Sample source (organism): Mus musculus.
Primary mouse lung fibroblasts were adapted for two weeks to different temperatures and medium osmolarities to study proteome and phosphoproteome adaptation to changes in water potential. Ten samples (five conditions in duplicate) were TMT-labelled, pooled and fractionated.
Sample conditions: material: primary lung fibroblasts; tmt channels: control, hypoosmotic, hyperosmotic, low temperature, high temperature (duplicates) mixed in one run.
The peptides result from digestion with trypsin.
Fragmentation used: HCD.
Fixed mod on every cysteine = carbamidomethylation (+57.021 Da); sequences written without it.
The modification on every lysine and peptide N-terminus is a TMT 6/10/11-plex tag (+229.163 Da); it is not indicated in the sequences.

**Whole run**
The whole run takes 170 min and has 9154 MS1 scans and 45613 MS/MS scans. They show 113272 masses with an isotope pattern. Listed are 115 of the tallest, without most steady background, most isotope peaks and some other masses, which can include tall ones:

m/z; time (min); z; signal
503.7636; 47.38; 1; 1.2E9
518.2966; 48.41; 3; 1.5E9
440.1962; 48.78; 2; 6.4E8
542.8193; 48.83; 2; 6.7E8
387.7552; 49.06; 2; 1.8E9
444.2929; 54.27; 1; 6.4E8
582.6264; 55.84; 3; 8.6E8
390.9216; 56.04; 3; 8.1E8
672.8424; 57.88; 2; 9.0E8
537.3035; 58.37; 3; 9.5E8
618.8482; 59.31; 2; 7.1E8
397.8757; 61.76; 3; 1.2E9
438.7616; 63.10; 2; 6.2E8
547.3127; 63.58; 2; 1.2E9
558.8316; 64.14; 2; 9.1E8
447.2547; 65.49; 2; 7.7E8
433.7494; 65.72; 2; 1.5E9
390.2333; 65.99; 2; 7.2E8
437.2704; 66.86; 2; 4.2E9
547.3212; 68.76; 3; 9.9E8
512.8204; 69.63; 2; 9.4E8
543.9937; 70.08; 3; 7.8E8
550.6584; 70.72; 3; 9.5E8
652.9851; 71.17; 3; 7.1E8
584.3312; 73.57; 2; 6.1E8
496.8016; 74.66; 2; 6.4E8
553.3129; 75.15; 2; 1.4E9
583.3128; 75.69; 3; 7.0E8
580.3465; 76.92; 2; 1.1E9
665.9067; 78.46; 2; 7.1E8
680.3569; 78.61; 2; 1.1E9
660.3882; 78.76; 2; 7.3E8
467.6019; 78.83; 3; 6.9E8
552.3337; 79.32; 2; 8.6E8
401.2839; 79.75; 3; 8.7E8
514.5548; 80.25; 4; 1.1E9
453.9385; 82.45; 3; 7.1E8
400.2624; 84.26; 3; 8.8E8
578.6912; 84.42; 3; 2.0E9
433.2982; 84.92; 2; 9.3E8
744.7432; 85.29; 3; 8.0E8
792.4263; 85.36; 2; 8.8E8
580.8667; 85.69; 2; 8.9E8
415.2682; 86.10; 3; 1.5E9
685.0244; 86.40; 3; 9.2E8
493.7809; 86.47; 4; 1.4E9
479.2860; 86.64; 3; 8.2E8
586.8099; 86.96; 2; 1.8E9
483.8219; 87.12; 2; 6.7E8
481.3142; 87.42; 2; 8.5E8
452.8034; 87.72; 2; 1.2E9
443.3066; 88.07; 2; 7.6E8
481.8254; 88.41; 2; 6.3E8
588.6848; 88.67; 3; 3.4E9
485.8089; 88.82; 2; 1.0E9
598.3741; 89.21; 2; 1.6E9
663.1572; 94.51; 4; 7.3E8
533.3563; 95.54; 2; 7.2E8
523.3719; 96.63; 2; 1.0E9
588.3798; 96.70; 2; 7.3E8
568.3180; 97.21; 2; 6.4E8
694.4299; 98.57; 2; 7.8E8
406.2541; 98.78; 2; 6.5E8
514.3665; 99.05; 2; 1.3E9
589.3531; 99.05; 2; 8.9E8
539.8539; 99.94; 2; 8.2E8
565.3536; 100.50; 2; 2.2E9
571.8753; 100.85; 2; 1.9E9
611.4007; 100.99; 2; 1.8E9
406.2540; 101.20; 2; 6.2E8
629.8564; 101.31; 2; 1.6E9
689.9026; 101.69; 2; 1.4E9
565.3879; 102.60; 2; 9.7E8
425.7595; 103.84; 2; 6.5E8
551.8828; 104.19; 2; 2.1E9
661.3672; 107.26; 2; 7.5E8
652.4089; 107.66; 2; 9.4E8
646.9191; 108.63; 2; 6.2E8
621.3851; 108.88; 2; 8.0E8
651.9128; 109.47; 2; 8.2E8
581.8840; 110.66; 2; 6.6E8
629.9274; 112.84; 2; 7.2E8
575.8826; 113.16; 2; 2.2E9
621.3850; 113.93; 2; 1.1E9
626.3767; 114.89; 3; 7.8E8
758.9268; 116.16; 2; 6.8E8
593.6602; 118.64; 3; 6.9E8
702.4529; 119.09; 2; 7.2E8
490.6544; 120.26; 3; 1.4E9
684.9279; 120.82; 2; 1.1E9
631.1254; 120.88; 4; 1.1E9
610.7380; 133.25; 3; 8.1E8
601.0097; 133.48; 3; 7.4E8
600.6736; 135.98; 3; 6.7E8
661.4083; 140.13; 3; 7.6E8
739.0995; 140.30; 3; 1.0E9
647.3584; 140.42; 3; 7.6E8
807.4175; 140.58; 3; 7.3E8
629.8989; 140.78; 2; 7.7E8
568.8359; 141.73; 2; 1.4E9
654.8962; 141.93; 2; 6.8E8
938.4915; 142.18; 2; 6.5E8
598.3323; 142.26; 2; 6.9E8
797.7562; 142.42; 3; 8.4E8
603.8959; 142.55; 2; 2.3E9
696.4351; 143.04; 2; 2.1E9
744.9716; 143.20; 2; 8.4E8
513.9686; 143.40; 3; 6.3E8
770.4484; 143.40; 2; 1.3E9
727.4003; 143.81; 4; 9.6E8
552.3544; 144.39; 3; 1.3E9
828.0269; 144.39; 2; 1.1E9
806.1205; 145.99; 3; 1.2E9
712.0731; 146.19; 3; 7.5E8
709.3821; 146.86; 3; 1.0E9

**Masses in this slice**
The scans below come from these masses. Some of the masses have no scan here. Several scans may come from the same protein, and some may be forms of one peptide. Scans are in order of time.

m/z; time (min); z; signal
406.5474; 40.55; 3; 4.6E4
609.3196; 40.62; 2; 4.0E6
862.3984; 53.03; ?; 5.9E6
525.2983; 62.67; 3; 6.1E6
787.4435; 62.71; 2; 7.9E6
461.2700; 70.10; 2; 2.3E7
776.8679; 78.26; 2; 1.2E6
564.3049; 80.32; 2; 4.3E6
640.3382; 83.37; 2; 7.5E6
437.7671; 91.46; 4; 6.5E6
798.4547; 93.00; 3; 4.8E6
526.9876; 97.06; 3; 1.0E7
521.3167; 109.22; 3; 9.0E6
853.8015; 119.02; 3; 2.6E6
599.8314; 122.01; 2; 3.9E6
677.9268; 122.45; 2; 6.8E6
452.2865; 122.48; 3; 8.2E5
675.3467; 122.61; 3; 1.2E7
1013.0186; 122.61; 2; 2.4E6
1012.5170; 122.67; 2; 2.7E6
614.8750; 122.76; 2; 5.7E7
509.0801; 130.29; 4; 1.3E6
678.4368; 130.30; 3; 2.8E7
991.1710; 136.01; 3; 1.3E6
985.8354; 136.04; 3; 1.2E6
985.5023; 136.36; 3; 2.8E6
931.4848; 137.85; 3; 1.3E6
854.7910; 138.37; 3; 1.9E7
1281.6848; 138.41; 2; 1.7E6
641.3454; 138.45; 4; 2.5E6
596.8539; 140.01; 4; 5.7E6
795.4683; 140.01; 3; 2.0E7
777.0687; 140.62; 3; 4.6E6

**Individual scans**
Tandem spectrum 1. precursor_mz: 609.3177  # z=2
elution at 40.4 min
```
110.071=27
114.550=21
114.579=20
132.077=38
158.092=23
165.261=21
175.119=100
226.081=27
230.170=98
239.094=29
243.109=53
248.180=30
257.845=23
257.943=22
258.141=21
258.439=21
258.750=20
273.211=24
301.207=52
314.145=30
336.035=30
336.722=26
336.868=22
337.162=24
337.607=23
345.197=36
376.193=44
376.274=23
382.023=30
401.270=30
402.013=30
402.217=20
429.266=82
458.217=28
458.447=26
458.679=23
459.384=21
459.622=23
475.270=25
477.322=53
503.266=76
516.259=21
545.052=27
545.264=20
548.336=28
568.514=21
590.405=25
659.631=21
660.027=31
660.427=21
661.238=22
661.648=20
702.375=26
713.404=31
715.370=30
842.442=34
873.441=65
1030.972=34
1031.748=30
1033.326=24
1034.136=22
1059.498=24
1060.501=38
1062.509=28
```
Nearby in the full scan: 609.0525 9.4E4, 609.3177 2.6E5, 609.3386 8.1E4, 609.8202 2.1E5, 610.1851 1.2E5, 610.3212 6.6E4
Fragment ions: 175.12 y1 | 230.17 intact tag | 503.27 b3 | 873.44 y8 | 376.19 y3 | 345.20 b1 | 842.44 b6 | 713.40 b5 | 715.37 y6 | 475.27 a3 | 158.09 y1-NH3 | 402.22 b2
Possible sequences:
1. DGTPLESNR [98%]

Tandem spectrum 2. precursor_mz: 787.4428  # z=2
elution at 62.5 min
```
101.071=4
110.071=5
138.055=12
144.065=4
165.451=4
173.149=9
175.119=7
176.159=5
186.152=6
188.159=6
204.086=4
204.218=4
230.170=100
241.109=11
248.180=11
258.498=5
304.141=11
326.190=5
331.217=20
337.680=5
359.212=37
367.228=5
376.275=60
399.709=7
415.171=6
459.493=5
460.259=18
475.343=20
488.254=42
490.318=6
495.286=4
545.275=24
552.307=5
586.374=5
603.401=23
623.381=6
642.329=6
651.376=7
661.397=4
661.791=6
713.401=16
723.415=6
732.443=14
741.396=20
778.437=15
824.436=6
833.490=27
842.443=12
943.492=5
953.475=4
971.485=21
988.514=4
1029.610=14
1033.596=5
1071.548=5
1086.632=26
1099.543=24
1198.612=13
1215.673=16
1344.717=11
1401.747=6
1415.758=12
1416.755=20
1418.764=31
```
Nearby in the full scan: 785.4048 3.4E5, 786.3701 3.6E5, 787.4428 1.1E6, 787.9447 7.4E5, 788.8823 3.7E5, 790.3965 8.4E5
Fragment ions: 230.17 intact tag | 376.28 y1 | 488.25 b2 | 359.21 b1 | 833.49 y5 | 1086.63 y8 | 1099.54 b8 | 545.28 b3 | 603.40 y3 | 971.49 b7 | 475.34 y2 | 331.22 a1 | 741.40 b5 | 460.26 a2 | 1215.67 y9 | 713.40 a5 | 778.44 precursor-H2O++ | 1029.61 y7 | 732.44 y4 | 1198.61 b9 | 842.44 b6 | 824.44 b6-H2O | 642.33 b4 | 1071.55 a8 | 943.49 a7 | 586.37 y3-NH3 | 953.48 b7-H2O | 101.07 imm Q
Possible sequences:
1. EEGPVTEQVK [99%]

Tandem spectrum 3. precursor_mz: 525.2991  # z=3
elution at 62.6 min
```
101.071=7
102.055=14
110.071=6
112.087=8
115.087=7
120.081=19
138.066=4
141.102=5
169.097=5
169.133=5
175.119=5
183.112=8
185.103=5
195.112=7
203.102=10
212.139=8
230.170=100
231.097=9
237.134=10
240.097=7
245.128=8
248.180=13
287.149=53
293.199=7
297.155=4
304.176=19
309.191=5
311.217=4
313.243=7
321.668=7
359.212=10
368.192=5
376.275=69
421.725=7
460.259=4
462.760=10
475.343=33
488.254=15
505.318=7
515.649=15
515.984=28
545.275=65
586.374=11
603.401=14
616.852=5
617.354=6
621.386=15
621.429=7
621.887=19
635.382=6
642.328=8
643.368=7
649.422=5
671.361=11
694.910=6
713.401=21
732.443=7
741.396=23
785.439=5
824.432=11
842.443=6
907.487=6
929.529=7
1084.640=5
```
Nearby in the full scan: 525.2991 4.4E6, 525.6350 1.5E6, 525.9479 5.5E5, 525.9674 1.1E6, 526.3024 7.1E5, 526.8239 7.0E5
Same neutral mass as scan 2, at another charge and at about the same time. Shared peaks include scan 2's b3, b4, b5, b6, y1, y2, y3 and y4.
Fragment ions: 230.17 intact tag | 376.28 y1 | 545.28 b3 | 475.34 y2 | 741.40 b5 | 713.40 a5 | 488.25 b2 | 603.40 y3 | 102.06 imm E | 824.43 b6-H2O | 586.37 y3-NH3 | 359.21 b1 | 642.33 b4 | 101.07 imm Q | 732.44 y4 | 842.44 b6 | 460.26 a2
Possible sequences:
1. EEGPVTEQVK [99%]

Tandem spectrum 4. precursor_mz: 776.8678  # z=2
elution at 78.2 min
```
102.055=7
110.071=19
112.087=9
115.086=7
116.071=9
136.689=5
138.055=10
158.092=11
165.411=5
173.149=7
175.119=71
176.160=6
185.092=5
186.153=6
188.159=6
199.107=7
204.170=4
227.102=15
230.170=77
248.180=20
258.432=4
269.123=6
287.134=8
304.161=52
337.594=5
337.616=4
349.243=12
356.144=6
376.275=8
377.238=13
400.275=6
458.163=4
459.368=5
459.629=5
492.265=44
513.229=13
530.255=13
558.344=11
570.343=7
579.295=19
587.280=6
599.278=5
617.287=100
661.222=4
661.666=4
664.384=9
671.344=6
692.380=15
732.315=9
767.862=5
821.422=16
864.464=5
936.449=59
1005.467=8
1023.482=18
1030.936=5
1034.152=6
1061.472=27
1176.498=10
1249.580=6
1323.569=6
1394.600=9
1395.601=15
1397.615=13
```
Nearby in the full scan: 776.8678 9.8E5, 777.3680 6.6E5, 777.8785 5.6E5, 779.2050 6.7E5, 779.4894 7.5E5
Fragment ions: 617.29 y5 | 230.17 intact tag | 175.12 y1 | 936.45 b6 | 304.16 y2 | 492.27 b2 | 1061.47 y9 | 579.30 b3 | 1023.48 b7 | 821.42 b5 | 227.10 internal PE | 692.38 b4 | 513.23 y4-NH3 | 377.24 b1 | 530.26 y4 | 349.24 a1 | 158.09 y1-NH3 | 1176.50 y10 | 732.32 y6 | 664.38 a4 | 112.09 imm R-NH3 | 287.13 y2-NH3 | 1005.47 b7-H2O | 199.11 internal PE-CO | 102.06 imm E | 1249.58 b9 | 356.14 internal PEE | 599.28 y5-H2O | 767.86 precursor-H2O++ | 185.09 internal SP
Possible sequences:
1. FDSLEDSPEER [99%]

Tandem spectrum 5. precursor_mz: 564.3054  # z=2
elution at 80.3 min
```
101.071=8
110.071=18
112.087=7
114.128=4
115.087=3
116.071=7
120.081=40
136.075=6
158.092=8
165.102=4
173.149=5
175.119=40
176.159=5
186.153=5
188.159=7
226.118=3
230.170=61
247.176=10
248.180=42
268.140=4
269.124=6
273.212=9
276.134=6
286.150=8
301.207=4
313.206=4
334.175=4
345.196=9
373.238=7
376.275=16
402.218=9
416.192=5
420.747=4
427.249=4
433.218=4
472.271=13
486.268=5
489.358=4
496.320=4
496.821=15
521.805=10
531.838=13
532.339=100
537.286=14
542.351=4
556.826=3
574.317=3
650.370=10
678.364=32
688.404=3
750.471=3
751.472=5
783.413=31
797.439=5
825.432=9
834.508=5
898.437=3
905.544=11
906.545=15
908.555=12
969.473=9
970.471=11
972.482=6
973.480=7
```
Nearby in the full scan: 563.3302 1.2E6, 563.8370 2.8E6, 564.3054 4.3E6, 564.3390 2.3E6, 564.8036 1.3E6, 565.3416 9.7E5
Fragment ions: 230.17 intact tag | 175.12 y1 | 120.08 imm F | 678.36 b4 | 783.41 y6 | 537.29 a3 | 650.37 a4 | 345.20 b1 | 402.22 b2 | 825.43 b5 | 158.09 y1-NH3 | 286.15 y2-NH3 | 101.07 imm Q | 112.09 imm R-NH3 | 136.08 imm Y | 797.44 a5 | 433.22 y3-NH3 | 334.18 internal GYL
Possible sequences:
1. DGYLFQR [98%]

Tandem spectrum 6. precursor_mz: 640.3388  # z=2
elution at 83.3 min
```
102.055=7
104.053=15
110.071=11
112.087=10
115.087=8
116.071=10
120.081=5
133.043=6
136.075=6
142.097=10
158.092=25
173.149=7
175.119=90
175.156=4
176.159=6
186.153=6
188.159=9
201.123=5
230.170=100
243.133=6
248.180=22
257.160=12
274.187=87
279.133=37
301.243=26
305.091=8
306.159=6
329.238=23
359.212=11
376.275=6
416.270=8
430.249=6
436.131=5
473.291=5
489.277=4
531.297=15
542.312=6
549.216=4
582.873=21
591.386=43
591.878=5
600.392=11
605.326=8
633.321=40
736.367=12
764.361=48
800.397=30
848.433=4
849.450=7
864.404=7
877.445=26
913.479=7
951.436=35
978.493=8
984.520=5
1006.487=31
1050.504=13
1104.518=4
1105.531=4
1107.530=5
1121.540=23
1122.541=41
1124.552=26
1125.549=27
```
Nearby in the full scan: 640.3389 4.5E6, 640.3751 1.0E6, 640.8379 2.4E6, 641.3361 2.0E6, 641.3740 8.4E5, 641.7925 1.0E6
Fragment ions: 230.17 intact tag | 175.12 y1 | 274.19 y2 | 764.36 b5 | 633.32 b4 | 951.44 y8 | 1006.49 b7 | 877.45 b6 | 301.24 a1 | 158.09 y1-NH3 | 329.24 b1 | 104.05 imm M | 736.37 a5 | 257.16 y2-NH3 | 112.09 imm R-NH3 | 305.09 internal SGC | 605.33 a4 | 978.49 a7 | 416.27 b2 | 102.06 imm E | 849.45 a6 | 864.40 y7 | 133.04 imm C(cam) | 243.13 internal LE | 473.29 b3 | 436.13 internal SGCM
Possible sequences:
1. VSGCMLEVR [99%]

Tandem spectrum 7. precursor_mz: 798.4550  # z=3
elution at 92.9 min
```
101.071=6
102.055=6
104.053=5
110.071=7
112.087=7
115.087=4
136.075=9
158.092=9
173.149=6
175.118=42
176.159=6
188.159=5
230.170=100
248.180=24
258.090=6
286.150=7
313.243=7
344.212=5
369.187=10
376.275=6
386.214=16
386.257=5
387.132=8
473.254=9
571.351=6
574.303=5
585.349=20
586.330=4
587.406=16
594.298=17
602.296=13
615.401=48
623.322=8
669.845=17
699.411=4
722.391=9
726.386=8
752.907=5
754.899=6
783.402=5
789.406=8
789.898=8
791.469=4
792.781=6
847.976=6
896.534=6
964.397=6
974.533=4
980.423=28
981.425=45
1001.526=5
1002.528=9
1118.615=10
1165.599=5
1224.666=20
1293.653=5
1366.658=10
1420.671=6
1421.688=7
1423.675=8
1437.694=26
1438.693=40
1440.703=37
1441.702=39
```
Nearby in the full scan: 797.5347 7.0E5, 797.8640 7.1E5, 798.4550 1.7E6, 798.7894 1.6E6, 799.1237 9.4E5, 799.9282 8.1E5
Fragment ions: 230.17 intact tag | 175.12 y1 | 585.35 b6++ | 1224.67 y12 | 386.21 y4 | 602.30 b3 | 369.19 y4-NH3 | 473.25 b2 | 158.09 y1-NH3 | 112.09 imm R-NH3 | 896.53 y15++ | 792.78 precursor-NH3+++ | 847.98 b11++ | 102.06 imm E | 344.21 b1 | 574.30 a3 | 699.41 y7 | 586.33 y6 | 791.47 y13++
Possible sequences:
1. NEEPIKPNTNVLTVPGGR [99%]

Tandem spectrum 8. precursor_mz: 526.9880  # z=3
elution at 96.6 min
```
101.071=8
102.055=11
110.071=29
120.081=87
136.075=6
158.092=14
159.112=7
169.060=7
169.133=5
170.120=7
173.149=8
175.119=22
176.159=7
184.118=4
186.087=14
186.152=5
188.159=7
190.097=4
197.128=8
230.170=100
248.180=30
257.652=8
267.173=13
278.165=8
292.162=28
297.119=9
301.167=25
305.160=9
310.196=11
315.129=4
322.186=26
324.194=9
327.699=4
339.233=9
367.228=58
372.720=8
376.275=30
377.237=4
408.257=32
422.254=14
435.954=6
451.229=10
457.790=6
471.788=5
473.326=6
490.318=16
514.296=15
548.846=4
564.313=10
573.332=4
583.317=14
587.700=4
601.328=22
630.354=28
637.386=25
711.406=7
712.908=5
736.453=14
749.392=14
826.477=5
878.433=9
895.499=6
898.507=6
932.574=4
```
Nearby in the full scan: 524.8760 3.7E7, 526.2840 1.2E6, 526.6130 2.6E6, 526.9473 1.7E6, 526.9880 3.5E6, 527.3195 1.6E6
Fragment ions: 230.17 intact tag | 120.08 imm F | 376.28 y1 | 630.35 b3-NH3 | 637.39 y3 | 490.32 y2 | 736.45 y4 | 422.25 b5++ | 267.17 b2++ | 324.19 b3++ | 372.72 b4++ | 471.79 b6++ | 826.48 b5-NH3 | 377.24 b1 | 932.57 y6
Possible sequences:
1. FRNPVVFNK [99%]
Likely interfering peptide: HFSVEGQLEFR [z=3] - 175.12 y1 | 322.19 y2 | 451.23 y3 | 514.30 b2 | 564.31 y4 | 601.33 b3 | 749.39 y6 | 878.43 y7

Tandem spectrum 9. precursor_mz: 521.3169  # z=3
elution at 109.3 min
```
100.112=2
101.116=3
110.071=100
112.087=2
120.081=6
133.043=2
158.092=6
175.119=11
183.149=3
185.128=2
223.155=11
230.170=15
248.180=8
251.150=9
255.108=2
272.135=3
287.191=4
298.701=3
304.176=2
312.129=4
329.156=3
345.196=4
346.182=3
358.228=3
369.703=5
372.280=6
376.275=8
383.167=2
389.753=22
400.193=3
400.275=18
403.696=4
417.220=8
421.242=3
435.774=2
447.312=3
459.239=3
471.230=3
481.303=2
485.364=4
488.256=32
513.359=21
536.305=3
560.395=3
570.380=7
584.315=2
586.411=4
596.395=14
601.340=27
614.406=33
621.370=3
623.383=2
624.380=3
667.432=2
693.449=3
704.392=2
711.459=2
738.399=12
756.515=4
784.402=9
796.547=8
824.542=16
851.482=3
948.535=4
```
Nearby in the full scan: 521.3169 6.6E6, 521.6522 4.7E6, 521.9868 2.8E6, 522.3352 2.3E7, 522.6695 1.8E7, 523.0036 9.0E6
Fragment ions: 110.07 imm H | 614.41 b4 | 488.26 y5 | 601.34 y6 | 513.36 b3 | 400.28 b2 | 824.54 b6 | 230.17 intact tag | 596.40 b4-H2O | 738.40 y7 | 175.12 y1 | 223.16 internal LH-CO | 251.15 internal LH | 417.22 y4 | 796.55 a6 | 372.28 a2 | 158.09 y1-NH3 | 369.70 y7++ | 287.19 b1 | 586.41 a4 | 948.54 y9 | 485.36 a3 | 272.14 y2-NH3 | 400.19 y4-NH3 | 329.16 y3-NH3 | 346.18 y3 | 471.23 y5-NH3 | 851.48 y8 | 693.45 b5-H2O | 481.30 b7++ | 185.13 internal LA | 112.09 imm R-NH3 | 711.46 b5 | 584.32 y6-NH3
Possible sequences:
1. GLLTPLHLAAGNR [99%]

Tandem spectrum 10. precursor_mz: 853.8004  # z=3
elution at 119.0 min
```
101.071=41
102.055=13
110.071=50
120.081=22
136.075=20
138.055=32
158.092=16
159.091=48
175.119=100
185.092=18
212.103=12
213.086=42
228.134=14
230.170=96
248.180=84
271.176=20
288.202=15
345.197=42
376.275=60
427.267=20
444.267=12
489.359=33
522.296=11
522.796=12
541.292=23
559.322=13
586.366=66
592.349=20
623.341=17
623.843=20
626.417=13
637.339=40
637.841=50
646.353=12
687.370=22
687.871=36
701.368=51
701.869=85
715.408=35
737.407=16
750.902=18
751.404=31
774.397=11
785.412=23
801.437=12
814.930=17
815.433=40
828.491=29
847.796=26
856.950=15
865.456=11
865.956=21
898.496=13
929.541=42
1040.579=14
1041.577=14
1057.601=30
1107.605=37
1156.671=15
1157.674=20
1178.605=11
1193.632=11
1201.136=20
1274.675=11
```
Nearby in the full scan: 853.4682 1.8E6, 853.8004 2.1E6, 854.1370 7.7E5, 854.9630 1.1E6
Fragment ions: 175.12 y1 | 230.17 intact tag | 701.87 b10++ M+1 | 586.37 y6 | 701.37 b10++ | 637.84 b9++ M+1 | 345.20 b1 | 929.54 y9 | 101.07 imm Q | 815.43 b12++ M+1 | 637.34 b9++ | 715.41 y7 | 751.40 b11++ M+1 | 1057.60 y10 | 828.49 y8 | 541.29 b3-NH3 | 785.41 b5-NH3 | 120.08 imm F | 865.96 b13++ M+1 | 271.18 y2-NH3 | 1157.67 y11 M+1 | 750.90 b11++ | 814.93 b12++ | 158.09 y1-NH3 | 288.20 y2 | 1156.67 y11 | 856.95 b13-NH3++ | 1041.58 y10-NH3 M+1 | 1040.58 y10-NH3 | 102.06 imm E | 898.50 b6-NH3 | 522.80 b7++ M+1 | 865.46 b13++ | 522.30 b7++
Possible sequences:
1. DGRPFLQTEQVQTLEGGAILR at M+2 [99%]

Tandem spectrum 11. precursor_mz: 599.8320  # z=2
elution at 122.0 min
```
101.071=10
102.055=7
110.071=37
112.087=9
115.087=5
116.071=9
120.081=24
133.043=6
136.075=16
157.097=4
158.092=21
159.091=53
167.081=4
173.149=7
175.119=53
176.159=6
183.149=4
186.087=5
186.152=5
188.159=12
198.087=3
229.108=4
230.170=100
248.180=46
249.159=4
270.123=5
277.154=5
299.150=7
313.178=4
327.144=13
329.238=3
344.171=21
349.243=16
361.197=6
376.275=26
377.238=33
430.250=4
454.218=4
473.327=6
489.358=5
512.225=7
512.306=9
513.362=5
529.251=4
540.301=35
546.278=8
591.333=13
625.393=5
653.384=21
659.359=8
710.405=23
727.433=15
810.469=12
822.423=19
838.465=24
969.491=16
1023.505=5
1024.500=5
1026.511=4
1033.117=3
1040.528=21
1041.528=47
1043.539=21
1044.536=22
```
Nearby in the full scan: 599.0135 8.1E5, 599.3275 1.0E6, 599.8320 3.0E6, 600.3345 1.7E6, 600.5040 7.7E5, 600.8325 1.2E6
Fragment ions: 230.17 intact tag | 159.09 imm W | 175.12 y1 | 540.30 b2 | 377.24 b1 | 838.47 b5 | 120.08 imm F | 710.41 b4 | 653.38 b3 | 158.09 y1-NH3 | 344.17 y2-NH3 | 822.42 y6 | 136.08 imm Y | 349.24 a1 | 810.47 a5 | 101.07 imm Q | 512.31 a2 | 112.09 imm R-NH3 | 546.28 y4 | 659.36 y5 | 361.20 y2 | 186.09 internal GQ | 625.39 a3 | 277.15 internal YL | 249.16 internal YL-CO | 529.25 y4-NH3
Possible sequences:
1. FYLGQWR [99%]

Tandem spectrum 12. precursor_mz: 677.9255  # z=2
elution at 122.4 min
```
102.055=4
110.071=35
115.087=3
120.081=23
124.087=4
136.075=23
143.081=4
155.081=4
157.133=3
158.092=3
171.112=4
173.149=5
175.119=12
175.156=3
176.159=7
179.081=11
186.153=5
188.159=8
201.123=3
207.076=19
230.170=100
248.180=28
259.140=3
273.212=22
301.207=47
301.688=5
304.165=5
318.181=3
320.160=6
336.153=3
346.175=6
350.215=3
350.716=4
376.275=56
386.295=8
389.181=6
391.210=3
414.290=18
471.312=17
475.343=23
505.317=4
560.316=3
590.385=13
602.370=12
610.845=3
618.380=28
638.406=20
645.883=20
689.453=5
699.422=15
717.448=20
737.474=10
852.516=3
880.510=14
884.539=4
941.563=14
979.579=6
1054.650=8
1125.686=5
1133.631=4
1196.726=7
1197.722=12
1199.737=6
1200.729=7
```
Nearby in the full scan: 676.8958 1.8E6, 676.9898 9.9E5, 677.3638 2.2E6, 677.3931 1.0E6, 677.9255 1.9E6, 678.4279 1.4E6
Fragment ions: 230.17 intact tag | 376.28 y1 | 301.21 b1 | 618.38 b4 | 120.08 imm F | 136.08 imm Y | 475.34 y2 | 273.21 a1 | 638.41 y3 | 717.45 b5 | 414.29 b2 | 471.31 b3 | 941.56 y6 | 880.51 b6 | 590.39 a4 | 737.47 y4 | 386.30 a2 | 1054.65 y7 | 979.58 b7 | 689.45 a5 | 304.17 internal GFV | 171.11 internal IG | 884.54 y5 | 318.18 internal IGF | 852.52 a6
Possible sequences:
1. AIGFVYVK [99%]

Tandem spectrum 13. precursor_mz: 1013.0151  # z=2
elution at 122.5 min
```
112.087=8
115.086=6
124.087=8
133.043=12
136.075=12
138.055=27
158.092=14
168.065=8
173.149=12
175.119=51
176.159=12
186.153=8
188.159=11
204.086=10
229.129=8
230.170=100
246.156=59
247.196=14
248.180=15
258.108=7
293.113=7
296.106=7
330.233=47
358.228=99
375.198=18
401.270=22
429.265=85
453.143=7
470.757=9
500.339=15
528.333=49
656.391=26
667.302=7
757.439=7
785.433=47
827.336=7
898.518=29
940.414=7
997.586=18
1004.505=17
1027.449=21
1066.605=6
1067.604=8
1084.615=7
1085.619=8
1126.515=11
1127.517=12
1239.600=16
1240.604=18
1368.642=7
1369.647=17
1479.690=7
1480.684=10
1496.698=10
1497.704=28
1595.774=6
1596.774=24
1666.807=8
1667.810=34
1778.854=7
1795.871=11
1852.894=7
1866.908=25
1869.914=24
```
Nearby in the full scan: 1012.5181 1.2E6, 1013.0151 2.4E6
Fragment ions: 230.17 intact tag | 358.23 b1 | 429.27 b2 | 246.16 y2 | 175.12 y1 | 528.33 b3 | 330.23 a1 | 785.43 b5 | 1667.81 y14 M+1 | 898.52 b6 | 1497.70 y12 M+1 | 656.39 b4 | 1596.77 y13 M+1 | 401.27 a2 | 1027.45 y8 | 375.20 y3 | 1240.60 y10 M+1 | 997.59 b7 | 1369.65 y11 M+1 | 1239.60 y10 | 500.34 a3 | 158.09 y1-NH3 | 1127.52 y9 M+1 | 136.08 imm Y | 133.04 imm C(cam) | 1126.52 y9 | 1496.70 y12 | 1666.81 y14 | 112.09 imm R-NH3 | 1085.62 b8 M+1 | 229.13 y2-NH3 | 1067.60 b8-H2O M+1 | 453.14 internal CYE | 1368.64 y11 | 1084.62 b8 | 757.44 a5 | 667.30 y5 | 940.41 y7 | 258.11 internal QE | 827.34 y6 | 293.11 internal YE | 1595.77 y13 | 1066.61 b8-H2O
Possible sequences:
1. QAVQELVSLCYEEAR at M+1 [99%]

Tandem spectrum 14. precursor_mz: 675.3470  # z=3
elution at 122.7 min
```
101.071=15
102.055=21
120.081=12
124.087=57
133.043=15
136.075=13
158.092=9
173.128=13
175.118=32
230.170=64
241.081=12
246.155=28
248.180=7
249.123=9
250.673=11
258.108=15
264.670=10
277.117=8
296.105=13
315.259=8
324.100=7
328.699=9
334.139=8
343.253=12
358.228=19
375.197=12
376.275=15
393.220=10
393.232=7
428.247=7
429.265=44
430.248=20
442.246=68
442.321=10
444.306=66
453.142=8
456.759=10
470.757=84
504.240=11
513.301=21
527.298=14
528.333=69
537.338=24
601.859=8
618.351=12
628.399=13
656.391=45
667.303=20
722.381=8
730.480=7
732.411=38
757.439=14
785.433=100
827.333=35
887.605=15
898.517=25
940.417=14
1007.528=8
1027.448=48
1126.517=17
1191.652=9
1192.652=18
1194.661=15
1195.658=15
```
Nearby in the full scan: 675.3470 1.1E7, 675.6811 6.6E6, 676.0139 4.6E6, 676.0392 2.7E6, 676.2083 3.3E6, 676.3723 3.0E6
Fragment ions: 785.43 b5 | 528.33 b3 | 230.17 intact tag | 1027.45 y8 | 656.39 b4 | 429.27 b2 | 827.33 y6 | 175.12 y1 | 246.16 y2 | 898.52 b6 | 102.06 imm E | 667.30 y5 | 358.23 b1 | 1126.52 y9 | 101.07 imm Q | 133.04 imm C(cam) | 757.44 a5 | 940.42 y7 | 136.08 imm Y | 628.40 a4 | 375.20 y3 | 504.24 y4 | 158.09 y1-NH3 | 453.14 internal CYE
Possible sequences:
1. QAVQELVSLCYEEAR [99%]

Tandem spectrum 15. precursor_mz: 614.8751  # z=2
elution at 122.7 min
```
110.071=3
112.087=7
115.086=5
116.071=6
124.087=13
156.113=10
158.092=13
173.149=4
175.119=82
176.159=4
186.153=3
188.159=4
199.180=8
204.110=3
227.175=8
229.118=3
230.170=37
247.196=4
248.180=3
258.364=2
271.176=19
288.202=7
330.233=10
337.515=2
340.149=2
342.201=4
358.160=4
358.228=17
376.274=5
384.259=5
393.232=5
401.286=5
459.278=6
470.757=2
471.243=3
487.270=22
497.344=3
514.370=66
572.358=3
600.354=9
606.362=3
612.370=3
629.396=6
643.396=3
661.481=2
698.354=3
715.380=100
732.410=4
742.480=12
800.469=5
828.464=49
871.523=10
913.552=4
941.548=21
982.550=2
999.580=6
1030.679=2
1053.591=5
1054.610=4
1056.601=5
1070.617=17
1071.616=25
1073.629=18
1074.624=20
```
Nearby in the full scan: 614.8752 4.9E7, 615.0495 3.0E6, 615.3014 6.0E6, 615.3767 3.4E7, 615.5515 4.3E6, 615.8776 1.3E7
Fragment ions: 715.38 b4 | 175.12 y1 | 514.37 y4 | 828.46 b5 | 230.17 intact tag | 487.27 b2 | 941.55 b6 | 271.18 y2-NH3 | 358.23 b1 | 158.09 y1-NH3 | 742.48 y6 | 330.23 a1 | 871.52 y7 | 600.35 b3 | 227.18 internal LL | 199.18 internal LL-CO | 288.20 y2 | 112.09 imm R-NH3 | 459.28 a2 | 629.40 y5 | 800.47 a5 | 384.26 y3-NH3 | 401.29 y3 | 913.55 a6 | 342.20 internal LDL | 358.16 internal ELD | 229.12 internal LD | 471.24 internal ELDL | 497.34 y4-NH3 | 606.36 precursor-NH3++ | 698.35 b4-NH3 | 612.37 y5-NH3 | 572.36 a3 | 340.15 internal ELD-H2O
Possible sequences:
1. QELDLLLR [85%]
2. QELDLILR [10%]
The sequence fits with Ile and with Leu.

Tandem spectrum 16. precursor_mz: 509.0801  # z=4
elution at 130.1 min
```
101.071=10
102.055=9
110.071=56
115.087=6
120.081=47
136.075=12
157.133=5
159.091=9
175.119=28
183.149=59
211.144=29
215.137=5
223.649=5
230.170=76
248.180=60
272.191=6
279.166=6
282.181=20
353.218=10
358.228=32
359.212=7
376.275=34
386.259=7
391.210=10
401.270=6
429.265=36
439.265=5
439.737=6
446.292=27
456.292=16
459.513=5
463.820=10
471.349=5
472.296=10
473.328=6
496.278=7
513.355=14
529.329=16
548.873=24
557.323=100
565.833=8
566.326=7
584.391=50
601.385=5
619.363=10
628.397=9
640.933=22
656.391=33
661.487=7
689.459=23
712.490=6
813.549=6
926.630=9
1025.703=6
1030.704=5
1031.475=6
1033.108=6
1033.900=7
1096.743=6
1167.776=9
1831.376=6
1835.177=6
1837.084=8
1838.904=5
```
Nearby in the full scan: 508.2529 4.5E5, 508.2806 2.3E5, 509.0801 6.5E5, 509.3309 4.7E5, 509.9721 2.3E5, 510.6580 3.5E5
Fragment ions: 557.32 b3 | 230.17 intact tag | 183.15 internal PL-CO | 584.39 y9++ | 429.27 b2 | 656.39 b4 | 358.23 b1 | 211.14 internal PL | 175.12 y1 | 548.87 y8++ | 689.46 y11++ | 640.93 y10++ | 282.18 internal PLA | 456.29 y4 | 529.33 a3 | 513.36 y7++ | 101.07 imm Q | 463.82 y6++ | 353.22 internal PLAA | 926.63 y6 | 628.40 a4 | 1167.78 y9 | 1096.74 y8 | 1025.70 y7 | 401.27 a2 | 813.55 y5 | 439.27 y4-NH3 | 471.35 internal IK
Possible sequences:
1. QAQVPLAAVIKPLAR [99%]

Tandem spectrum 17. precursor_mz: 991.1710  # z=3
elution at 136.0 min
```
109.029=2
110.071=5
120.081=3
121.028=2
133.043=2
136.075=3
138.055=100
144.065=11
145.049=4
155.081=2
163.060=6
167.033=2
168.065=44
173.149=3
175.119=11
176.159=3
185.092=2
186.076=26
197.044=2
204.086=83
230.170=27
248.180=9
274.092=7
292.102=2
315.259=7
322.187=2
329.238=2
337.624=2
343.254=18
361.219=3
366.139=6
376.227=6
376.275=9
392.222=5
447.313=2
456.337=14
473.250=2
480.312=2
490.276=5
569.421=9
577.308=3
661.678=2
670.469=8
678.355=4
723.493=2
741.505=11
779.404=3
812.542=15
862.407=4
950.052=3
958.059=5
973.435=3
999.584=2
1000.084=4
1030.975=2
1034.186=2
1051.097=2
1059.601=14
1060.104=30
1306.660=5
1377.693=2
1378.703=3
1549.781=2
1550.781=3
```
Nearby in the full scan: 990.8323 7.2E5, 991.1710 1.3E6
Fragment ions: 138.06 oxonium HexNAc fragment | 204.09 oxonium HexNAc | 168.07 oxonium HexNAc-2H2O | 1060.10 Y1++ M+1 | 230.17 intact tag | 186.08 oxonium HexNAc-H2O | 343.25 b1 | 812.54 b6 | 1059.60 Y1++ | 456.34 b2 | 144.07 oxonium HexNAc fragment | 741.51 b5 | 175.12 y1 | 569.42 b3 | 670.47 b4 | 315.26 a1 | 366.14 oxonium HexHexNAc | 490.28 y4 | 958.06 Y0++ | 678.36 y6 | 120.08 imm F | 779.40 y7 | 577.31 y5 | 473.25 y4-NH3 | 322.19 y2 | 723.49 b5-H2O | 185.09 internal SP
Possible sequences:
1. LLLTAAPNLTTSPAFR, glycosylated (about 1054 Da of glycan, composition uncertain), taking the precursor as the M+2 isotope peak [90%]

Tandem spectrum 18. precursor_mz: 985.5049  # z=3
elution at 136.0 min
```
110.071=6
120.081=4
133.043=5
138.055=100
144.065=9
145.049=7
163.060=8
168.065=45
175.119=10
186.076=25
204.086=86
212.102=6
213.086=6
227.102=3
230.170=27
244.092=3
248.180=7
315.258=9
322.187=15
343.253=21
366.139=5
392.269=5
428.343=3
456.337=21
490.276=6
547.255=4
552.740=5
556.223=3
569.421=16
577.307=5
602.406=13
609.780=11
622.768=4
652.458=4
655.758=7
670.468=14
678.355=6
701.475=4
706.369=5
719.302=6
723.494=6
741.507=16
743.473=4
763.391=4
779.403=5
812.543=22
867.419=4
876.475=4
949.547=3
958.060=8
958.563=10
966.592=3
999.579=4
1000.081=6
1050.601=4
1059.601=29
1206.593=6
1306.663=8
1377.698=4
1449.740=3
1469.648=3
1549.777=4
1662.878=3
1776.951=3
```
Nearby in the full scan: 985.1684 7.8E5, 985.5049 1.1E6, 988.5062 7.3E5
Fragment ions: 138.06 oxonium HexNAc fragment | 204.09 oxonium HexNAc | 168.07 oxonium HexNAc-2H2O | 1059.60 Y1++ | 230.17 intact tag | 186.08 oxonium HexNAc-H2O | 812.54 b6 | 343.25 b1 | 456.34 b2 | 569.42 b3 | 741.51 b5 | 322.19 y2 | 670.47 b4 | 958.56 Y0++ M+1 | 175.12 y1 | 144.07 oxonium HexNAc fragment | 315.26 a1 | 958.06 Y0++ | 490.28 y4 | 212.10 internal PN | 678.36 y6 | 723.49 b5-H2O | 577.31 y5 | 366.14 oxonium HexHexNAc | 779.40 y7 | 120.08 imm F | 652.46 b4-H2O | 428.34 a2
Possible sequences:
1. LLLTAAPNLTTSPAFR plus an N-glycan near 1038 Da; its composition is open, taking the precursor as the M+1 isotope peak [90%]

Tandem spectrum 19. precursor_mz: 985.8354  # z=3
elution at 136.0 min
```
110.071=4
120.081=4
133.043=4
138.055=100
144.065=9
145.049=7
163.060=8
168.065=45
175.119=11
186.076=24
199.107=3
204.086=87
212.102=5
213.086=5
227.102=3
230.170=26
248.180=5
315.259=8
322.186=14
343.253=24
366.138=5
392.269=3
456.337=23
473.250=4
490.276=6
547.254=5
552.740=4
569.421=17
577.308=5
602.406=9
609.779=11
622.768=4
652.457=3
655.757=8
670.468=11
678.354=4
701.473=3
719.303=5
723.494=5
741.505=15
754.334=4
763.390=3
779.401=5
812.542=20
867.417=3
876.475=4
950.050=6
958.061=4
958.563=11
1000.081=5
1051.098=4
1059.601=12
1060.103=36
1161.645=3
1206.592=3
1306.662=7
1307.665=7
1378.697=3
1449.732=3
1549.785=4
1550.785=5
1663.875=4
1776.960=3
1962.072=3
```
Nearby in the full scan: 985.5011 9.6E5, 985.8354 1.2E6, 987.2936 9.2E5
Fragment ions: 138.06 oxonium HexNAc fragment | 204.09 oxonium HexNAc | 168.07 oxonium HexNAc-2H2O | 230.17 intact tag | 343.25 b1 | 186.08 oxonium HexNAc-H2O | 456.34 b2 | 812.54 b6 | 569.42 b3 | 741.51 b5 | 322.19 y2 | 1059.60 Y1++ | 670.47 b4 | 175.12 y1 | 144.07 oxonium HexNAc fragment | 315.26 a1 | 490.28 y4 | 212.10 internal PN | 577.31 y5 | 779.40 y7 | 723.49 b5-H2O | 366.14 oxonium HexHexNAc | 678.35 y6 | 120.08 imm F | 958.06 Y0++ | 473.25 y4-NH3 | 652.46 b4-H2O
Possible sequences:
1. LLLTAAPNLTTSPAFR carrying about 1038 Da of N-glycan of unsettled composition, taking the precursor as the M+2 isotope peak [90%]

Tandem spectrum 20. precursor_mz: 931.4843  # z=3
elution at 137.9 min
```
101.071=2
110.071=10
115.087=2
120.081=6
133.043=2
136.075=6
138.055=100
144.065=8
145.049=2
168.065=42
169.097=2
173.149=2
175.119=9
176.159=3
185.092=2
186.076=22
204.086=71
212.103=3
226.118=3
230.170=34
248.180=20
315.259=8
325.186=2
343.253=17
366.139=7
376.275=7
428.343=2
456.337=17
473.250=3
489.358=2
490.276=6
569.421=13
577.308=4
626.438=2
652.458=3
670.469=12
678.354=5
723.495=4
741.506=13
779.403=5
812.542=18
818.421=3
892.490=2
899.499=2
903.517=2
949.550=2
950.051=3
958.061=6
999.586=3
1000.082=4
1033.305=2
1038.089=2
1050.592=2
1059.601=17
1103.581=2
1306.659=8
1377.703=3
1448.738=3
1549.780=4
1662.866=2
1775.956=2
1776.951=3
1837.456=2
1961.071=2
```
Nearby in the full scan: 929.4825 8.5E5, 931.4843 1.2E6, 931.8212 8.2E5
Fragment ions: 138.06 oxonium HexNAc fragment | 204.09 oxonium HexNAc | 168.07 oxonium HexNAc-2H2O | 230.17 intact tag | 186.08 oxonium HexNAc-H2O | 812.54 b6 | 343.25 b1 | 1059.60 Y1++ | 456.34 b2 | 741.51 b5 | 569.42 b3 | 670.47 b4 | 175.12 y1 | 315.26 a1 | 144.07 oxonium HexNAc fragment | 366.14 oxonium HexHexNAc | 490.28 y4 | 958.06 Y0++ | 120.08 imm F | 779.40 y7 | 678.35 y6 | 723.50 b5-H2O | 577.31 y5 | 473.25 y4-NH3 | 652.46 b4-H2O | 212.10 internal PN | 428.34 a2 | 1103.58 y10 | 169.10 internal AP | 185.09 internal SP | 892.49 y8 | 325.19 internal PNL
Possible sequences:
1. LLLTAAPNLTTSPAFR, glycosylated (about 876 Da of glycan, composition uncertain), taking the precursor as the M+1 isotope peak [90%]

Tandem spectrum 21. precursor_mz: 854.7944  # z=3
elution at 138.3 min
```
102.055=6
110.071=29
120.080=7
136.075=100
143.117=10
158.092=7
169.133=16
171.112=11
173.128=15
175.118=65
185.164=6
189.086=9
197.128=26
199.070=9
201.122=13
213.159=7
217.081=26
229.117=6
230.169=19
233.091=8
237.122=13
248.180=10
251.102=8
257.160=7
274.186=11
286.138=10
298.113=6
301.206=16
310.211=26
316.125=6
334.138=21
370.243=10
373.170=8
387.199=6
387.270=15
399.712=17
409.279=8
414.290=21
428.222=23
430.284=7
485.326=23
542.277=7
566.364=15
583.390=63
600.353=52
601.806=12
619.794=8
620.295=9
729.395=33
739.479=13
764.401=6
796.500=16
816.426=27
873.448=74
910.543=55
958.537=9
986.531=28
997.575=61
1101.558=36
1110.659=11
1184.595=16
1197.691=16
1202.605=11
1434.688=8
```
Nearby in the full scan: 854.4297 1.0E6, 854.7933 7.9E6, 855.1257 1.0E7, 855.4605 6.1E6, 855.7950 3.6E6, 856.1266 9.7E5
Fragment ions: 136.08 imm Y | 873.45 b7 | 175.12 y1 | 583.39 y5 | 997.58 y11 | 910.54 y10 | 600.35 b4 | 1101.56 b9 | 729.40 b5 | 986.53 b8 | 816.43 b6 | 197.13 internal VP | 217.08 internal ES | 310.21 internal PVL | 485.33 b3 | 414.29 b2 | 230.17 intact tag | 301.21 b1 | 169.13 internal VP-CO | 1197.69 y13 | 796.50 y8 | 1184.60 b10-H2O | 566.36 y5-NH3 | 387.27 y3 | 173.13 internal SL-CO | 201.12 internal SL | 739.48 y7 | 274.19 y2 | 1202.61 b10 | 171.11 internal GL | 1110.66 y12 | 143.12 internal GL-CO | 370.24 y7++ | 286.14 internal GLD | 189.09 internal ES-CO | 958.54 a8 | 199.07 internal ES-H2O | 409.28 internal VPVL | 1434.69 b12-H2O | 373.17 internal SGLD | 233.09 internal YS-H2O | 251.10 internal YS | 158.09 y1-NH3 | 213.16 internal VL | 257.16 y2-NH3 | 229.12 internal LD | 185.16 internal VL-CO | 102.06 imm E
Possible sequences:
1. ALADESGLDTYSLSGGGGVPVLVR [99%]

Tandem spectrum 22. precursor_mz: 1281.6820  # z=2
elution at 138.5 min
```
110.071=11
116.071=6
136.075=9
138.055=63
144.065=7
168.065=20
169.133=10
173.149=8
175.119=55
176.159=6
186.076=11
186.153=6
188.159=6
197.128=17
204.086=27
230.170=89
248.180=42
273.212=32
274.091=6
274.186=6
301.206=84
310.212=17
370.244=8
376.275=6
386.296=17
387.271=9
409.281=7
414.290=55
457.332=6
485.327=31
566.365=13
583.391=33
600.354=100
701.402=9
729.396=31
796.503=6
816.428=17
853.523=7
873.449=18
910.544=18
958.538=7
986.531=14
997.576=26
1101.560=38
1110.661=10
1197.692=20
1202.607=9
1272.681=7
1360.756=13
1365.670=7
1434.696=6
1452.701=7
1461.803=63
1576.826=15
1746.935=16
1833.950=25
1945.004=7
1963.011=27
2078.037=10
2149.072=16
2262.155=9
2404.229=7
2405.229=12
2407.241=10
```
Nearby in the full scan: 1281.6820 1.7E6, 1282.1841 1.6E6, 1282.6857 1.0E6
Same neutral mass as scan 21, in a different charge state and at about the same time. Recurring here: scan 21's y2, y3, y5, y8, y10, y11, y12 and y13.
Fragment ions: 600.35 b4 | 230.17 intact tag | 301.21 b1 | 1461.80 y15 | 175.12 y1 | 414.29 b2 | 1101.56 b9 | 583.39 y5 | 273.21 a1 | 485.33 b3 | 729.40 b5 | 1963.01 y20 | 997.58 y11 | 1833.95 y19 | 1197.69 y13 | 873.45 b7 | 910.54 y10 | 386.30 a2 | 816.43 b6 | 310.21 internal PVL | 197.13 internal VP | 1746.94 y18 | 2149.07 y22 | 1576.83 y16 | 986.53 b8 | 566.37 y5-NH3 | 1360.76 y14 | 2078.04 y21 | 1110.66 y12 | 169.13 internal VP-CO | 701.40 a5 | 1202.61 b10 | 136.08 imm Y | 2262.16 y23 | 387.27 y3 | 370.24 y3-NH3 | 1272.68 precursor-H2O++ | 853.52 y9 | 1945.00 y20-H2O | 958.54 a8 | 409.28 internal VPVL | 1365.67 b11 | 1452.70 b12 | 274.19 y2 | 1434.70 b12-H2O | 457.33 a3 | 796.50 y8
Possible sequences:
1. ALADESGLDTYSLSGGGGVPVLVR [99%]

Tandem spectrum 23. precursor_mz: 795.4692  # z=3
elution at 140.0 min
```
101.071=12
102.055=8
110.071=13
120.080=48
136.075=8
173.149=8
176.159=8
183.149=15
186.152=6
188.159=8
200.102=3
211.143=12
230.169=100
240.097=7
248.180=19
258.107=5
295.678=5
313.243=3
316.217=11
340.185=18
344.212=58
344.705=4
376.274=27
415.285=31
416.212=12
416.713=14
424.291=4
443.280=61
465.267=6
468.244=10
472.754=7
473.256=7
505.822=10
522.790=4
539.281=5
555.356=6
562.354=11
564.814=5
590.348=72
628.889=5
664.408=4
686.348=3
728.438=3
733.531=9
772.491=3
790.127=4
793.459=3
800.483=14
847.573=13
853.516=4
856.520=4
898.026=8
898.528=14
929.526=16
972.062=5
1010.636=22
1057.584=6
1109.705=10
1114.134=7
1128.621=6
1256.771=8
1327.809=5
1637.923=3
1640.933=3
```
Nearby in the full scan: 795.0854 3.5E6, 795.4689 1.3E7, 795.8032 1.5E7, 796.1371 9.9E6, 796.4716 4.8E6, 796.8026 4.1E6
Fragment ions: 230.17 intact tag | 590.35 b3 | 443.28 b2 | 344.21 b1 | 120.08 imm F | 415.29 a2 | 376.27 y1 | 1010.64 y4 | 340.19 internal PLE | 929.53 b6 | 183.15 internal PL-CO | 800.48 b5 | 898.53 y11++ M+1 | 847.57 y3 | 101.07 imm Q | 211.14 internal PL | 562.35 a3 | 316.22 a1 | 468.24 internal PLEQ | 505.82 y4++ | 1109.71 y5 | 733.53 y2 | 102.06 imm E | 136.08 imm Y | 898.03 y11++ | 1256.77 y6 | 240.10 internal EQ-H2O | 555.36 y5++ | 1057.58 b7 | 1128.62 b8 | 628.89 y6++ | 258.11 internal EQ | 1327.81 y7 | 539.28 internal PLEQA | 424.29 y3++ | 664.41 y7++ | 728.44 y8++ | 686.35 internal PLEQAF | 200.10 internal QA | 772.49 a5
Possible sequences:
1. NVFPLEQAFVYNKK [99%]

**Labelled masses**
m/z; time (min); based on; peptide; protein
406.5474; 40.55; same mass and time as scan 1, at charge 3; DGTPLESNR; Hmcn1
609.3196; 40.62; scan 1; DGTPLESNR; Hmcn1
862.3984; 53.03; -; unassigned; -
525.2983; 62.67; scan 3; EEGPVTEQVK; Atxn2l
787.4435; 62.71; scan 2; EEGPVTEQVK; Atxn2l
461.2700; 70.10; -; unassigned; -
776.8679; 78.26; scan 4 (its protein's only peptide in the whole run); FDSLEDSPEER; Sdhaf4 (rests on one peptide)
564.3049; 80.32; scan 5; DGYLFQR; Hmcn1
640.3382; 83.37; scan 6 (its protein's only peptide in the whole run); VSGCMLEVR; Lage3 (rests on one peptide)
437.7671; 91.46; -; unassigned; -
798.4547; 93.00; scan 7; NEEPIKPNTNVLTVPGGR; Hmcn1
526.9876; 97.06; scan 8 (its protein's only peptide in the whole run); FRNPVVFNK; Ehbp1 (rests on one peptide)
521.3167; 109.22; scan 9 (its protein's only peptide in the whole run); GLLTPLHLAAGNR; Ankrd49 (rests on one peptide)
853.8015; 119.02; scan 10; DGRPFLQTEQVQTLEGGAILR at M+2; Hmcn1
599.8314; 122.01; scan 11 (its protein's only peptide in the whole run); FYLGQWR; Tm2d3 (rests on one peptide)
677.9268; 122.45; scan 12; AIGFVYVK; Hmcn1
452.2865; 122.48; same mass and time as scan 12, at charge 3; AIGFVYVK; Hmcn1
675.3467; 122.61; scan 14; QAVQELVSLCYEEAR; Naglu
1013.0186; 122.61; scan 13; QAVQELVSLCYEEAR at M+1; Naglu
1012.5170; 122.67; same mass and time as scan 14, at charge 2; QAVQELVSLCYEEAR; Naglu
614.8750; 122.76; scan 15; QELDLLLR; Naglu
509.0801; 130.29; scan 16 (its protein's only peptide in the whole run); QAQVPLAAVIKPLAR; Sec24c (rests on one peptide)
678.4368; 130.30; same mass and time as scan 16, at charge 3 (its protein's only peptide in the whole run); QAQVPLAAVIKPLAR; Sec24c (rests on one peptide)
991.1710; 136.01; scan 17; LLLTAAPNLTTSPAFR carrying about 1054 Da of N-glycan of unsettled composition, taking the precursor as the M+2 isotope peak; Naglu
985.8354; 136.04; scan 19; LLLTAAPNLTTSPAFR plus an N-glycan near 1038 Da; its composition is open, taking the precursor as the M+2 isotope peak; Naglu
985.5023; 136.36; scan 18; LLLTAAPNLTTSPAFR, glycosylated (about 1038 Da of glycan, composition uncertain), taking the precursor as the M+1 isotope peak; Naglu
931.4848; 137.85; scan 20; LLLTAAPNLTTSPAFR, glycosylated (about 876 Da of glycan, composition uncertain), taking the precursor as the M+1 isotope peak; Naglu
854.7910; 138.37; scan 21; ALADESGLDTYSLSGGGGVPVLVR; Naglu
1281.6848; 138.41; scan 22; ALADESGLDTYSLSGGGGVPVLVR; Naglu
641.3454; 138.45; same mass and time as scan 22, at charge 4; ALADESGLDTYSLSGGGGVPVLVR; Naglu
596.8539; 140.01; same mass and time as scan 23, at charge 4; NVFPLEQAFVYNKK; Naglu
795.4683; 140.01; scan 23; NVFPLEQAFVYNKK; Naglu
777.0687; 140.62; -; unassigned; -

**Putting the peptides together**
- Scans 1, 5, 7, 10 and 12: 5 peptides of Hemicentin-1 (Hmcn1, D3YXG0). These scans cover residues 411-417, 2611-2619, 3000-3017, 3564-3584 and 4338-4345 of its 5634 residues.
- Scans 13, 14, 15, 17, 18, 19, 20, 21, 22 and 23: 5 peptides of Alpha-N-acetylglucosaminidase (Naglu, O88325). These scans cover residues 53-76, 540-555, 564-578, 584-591 and 698-711 of its 739 residues.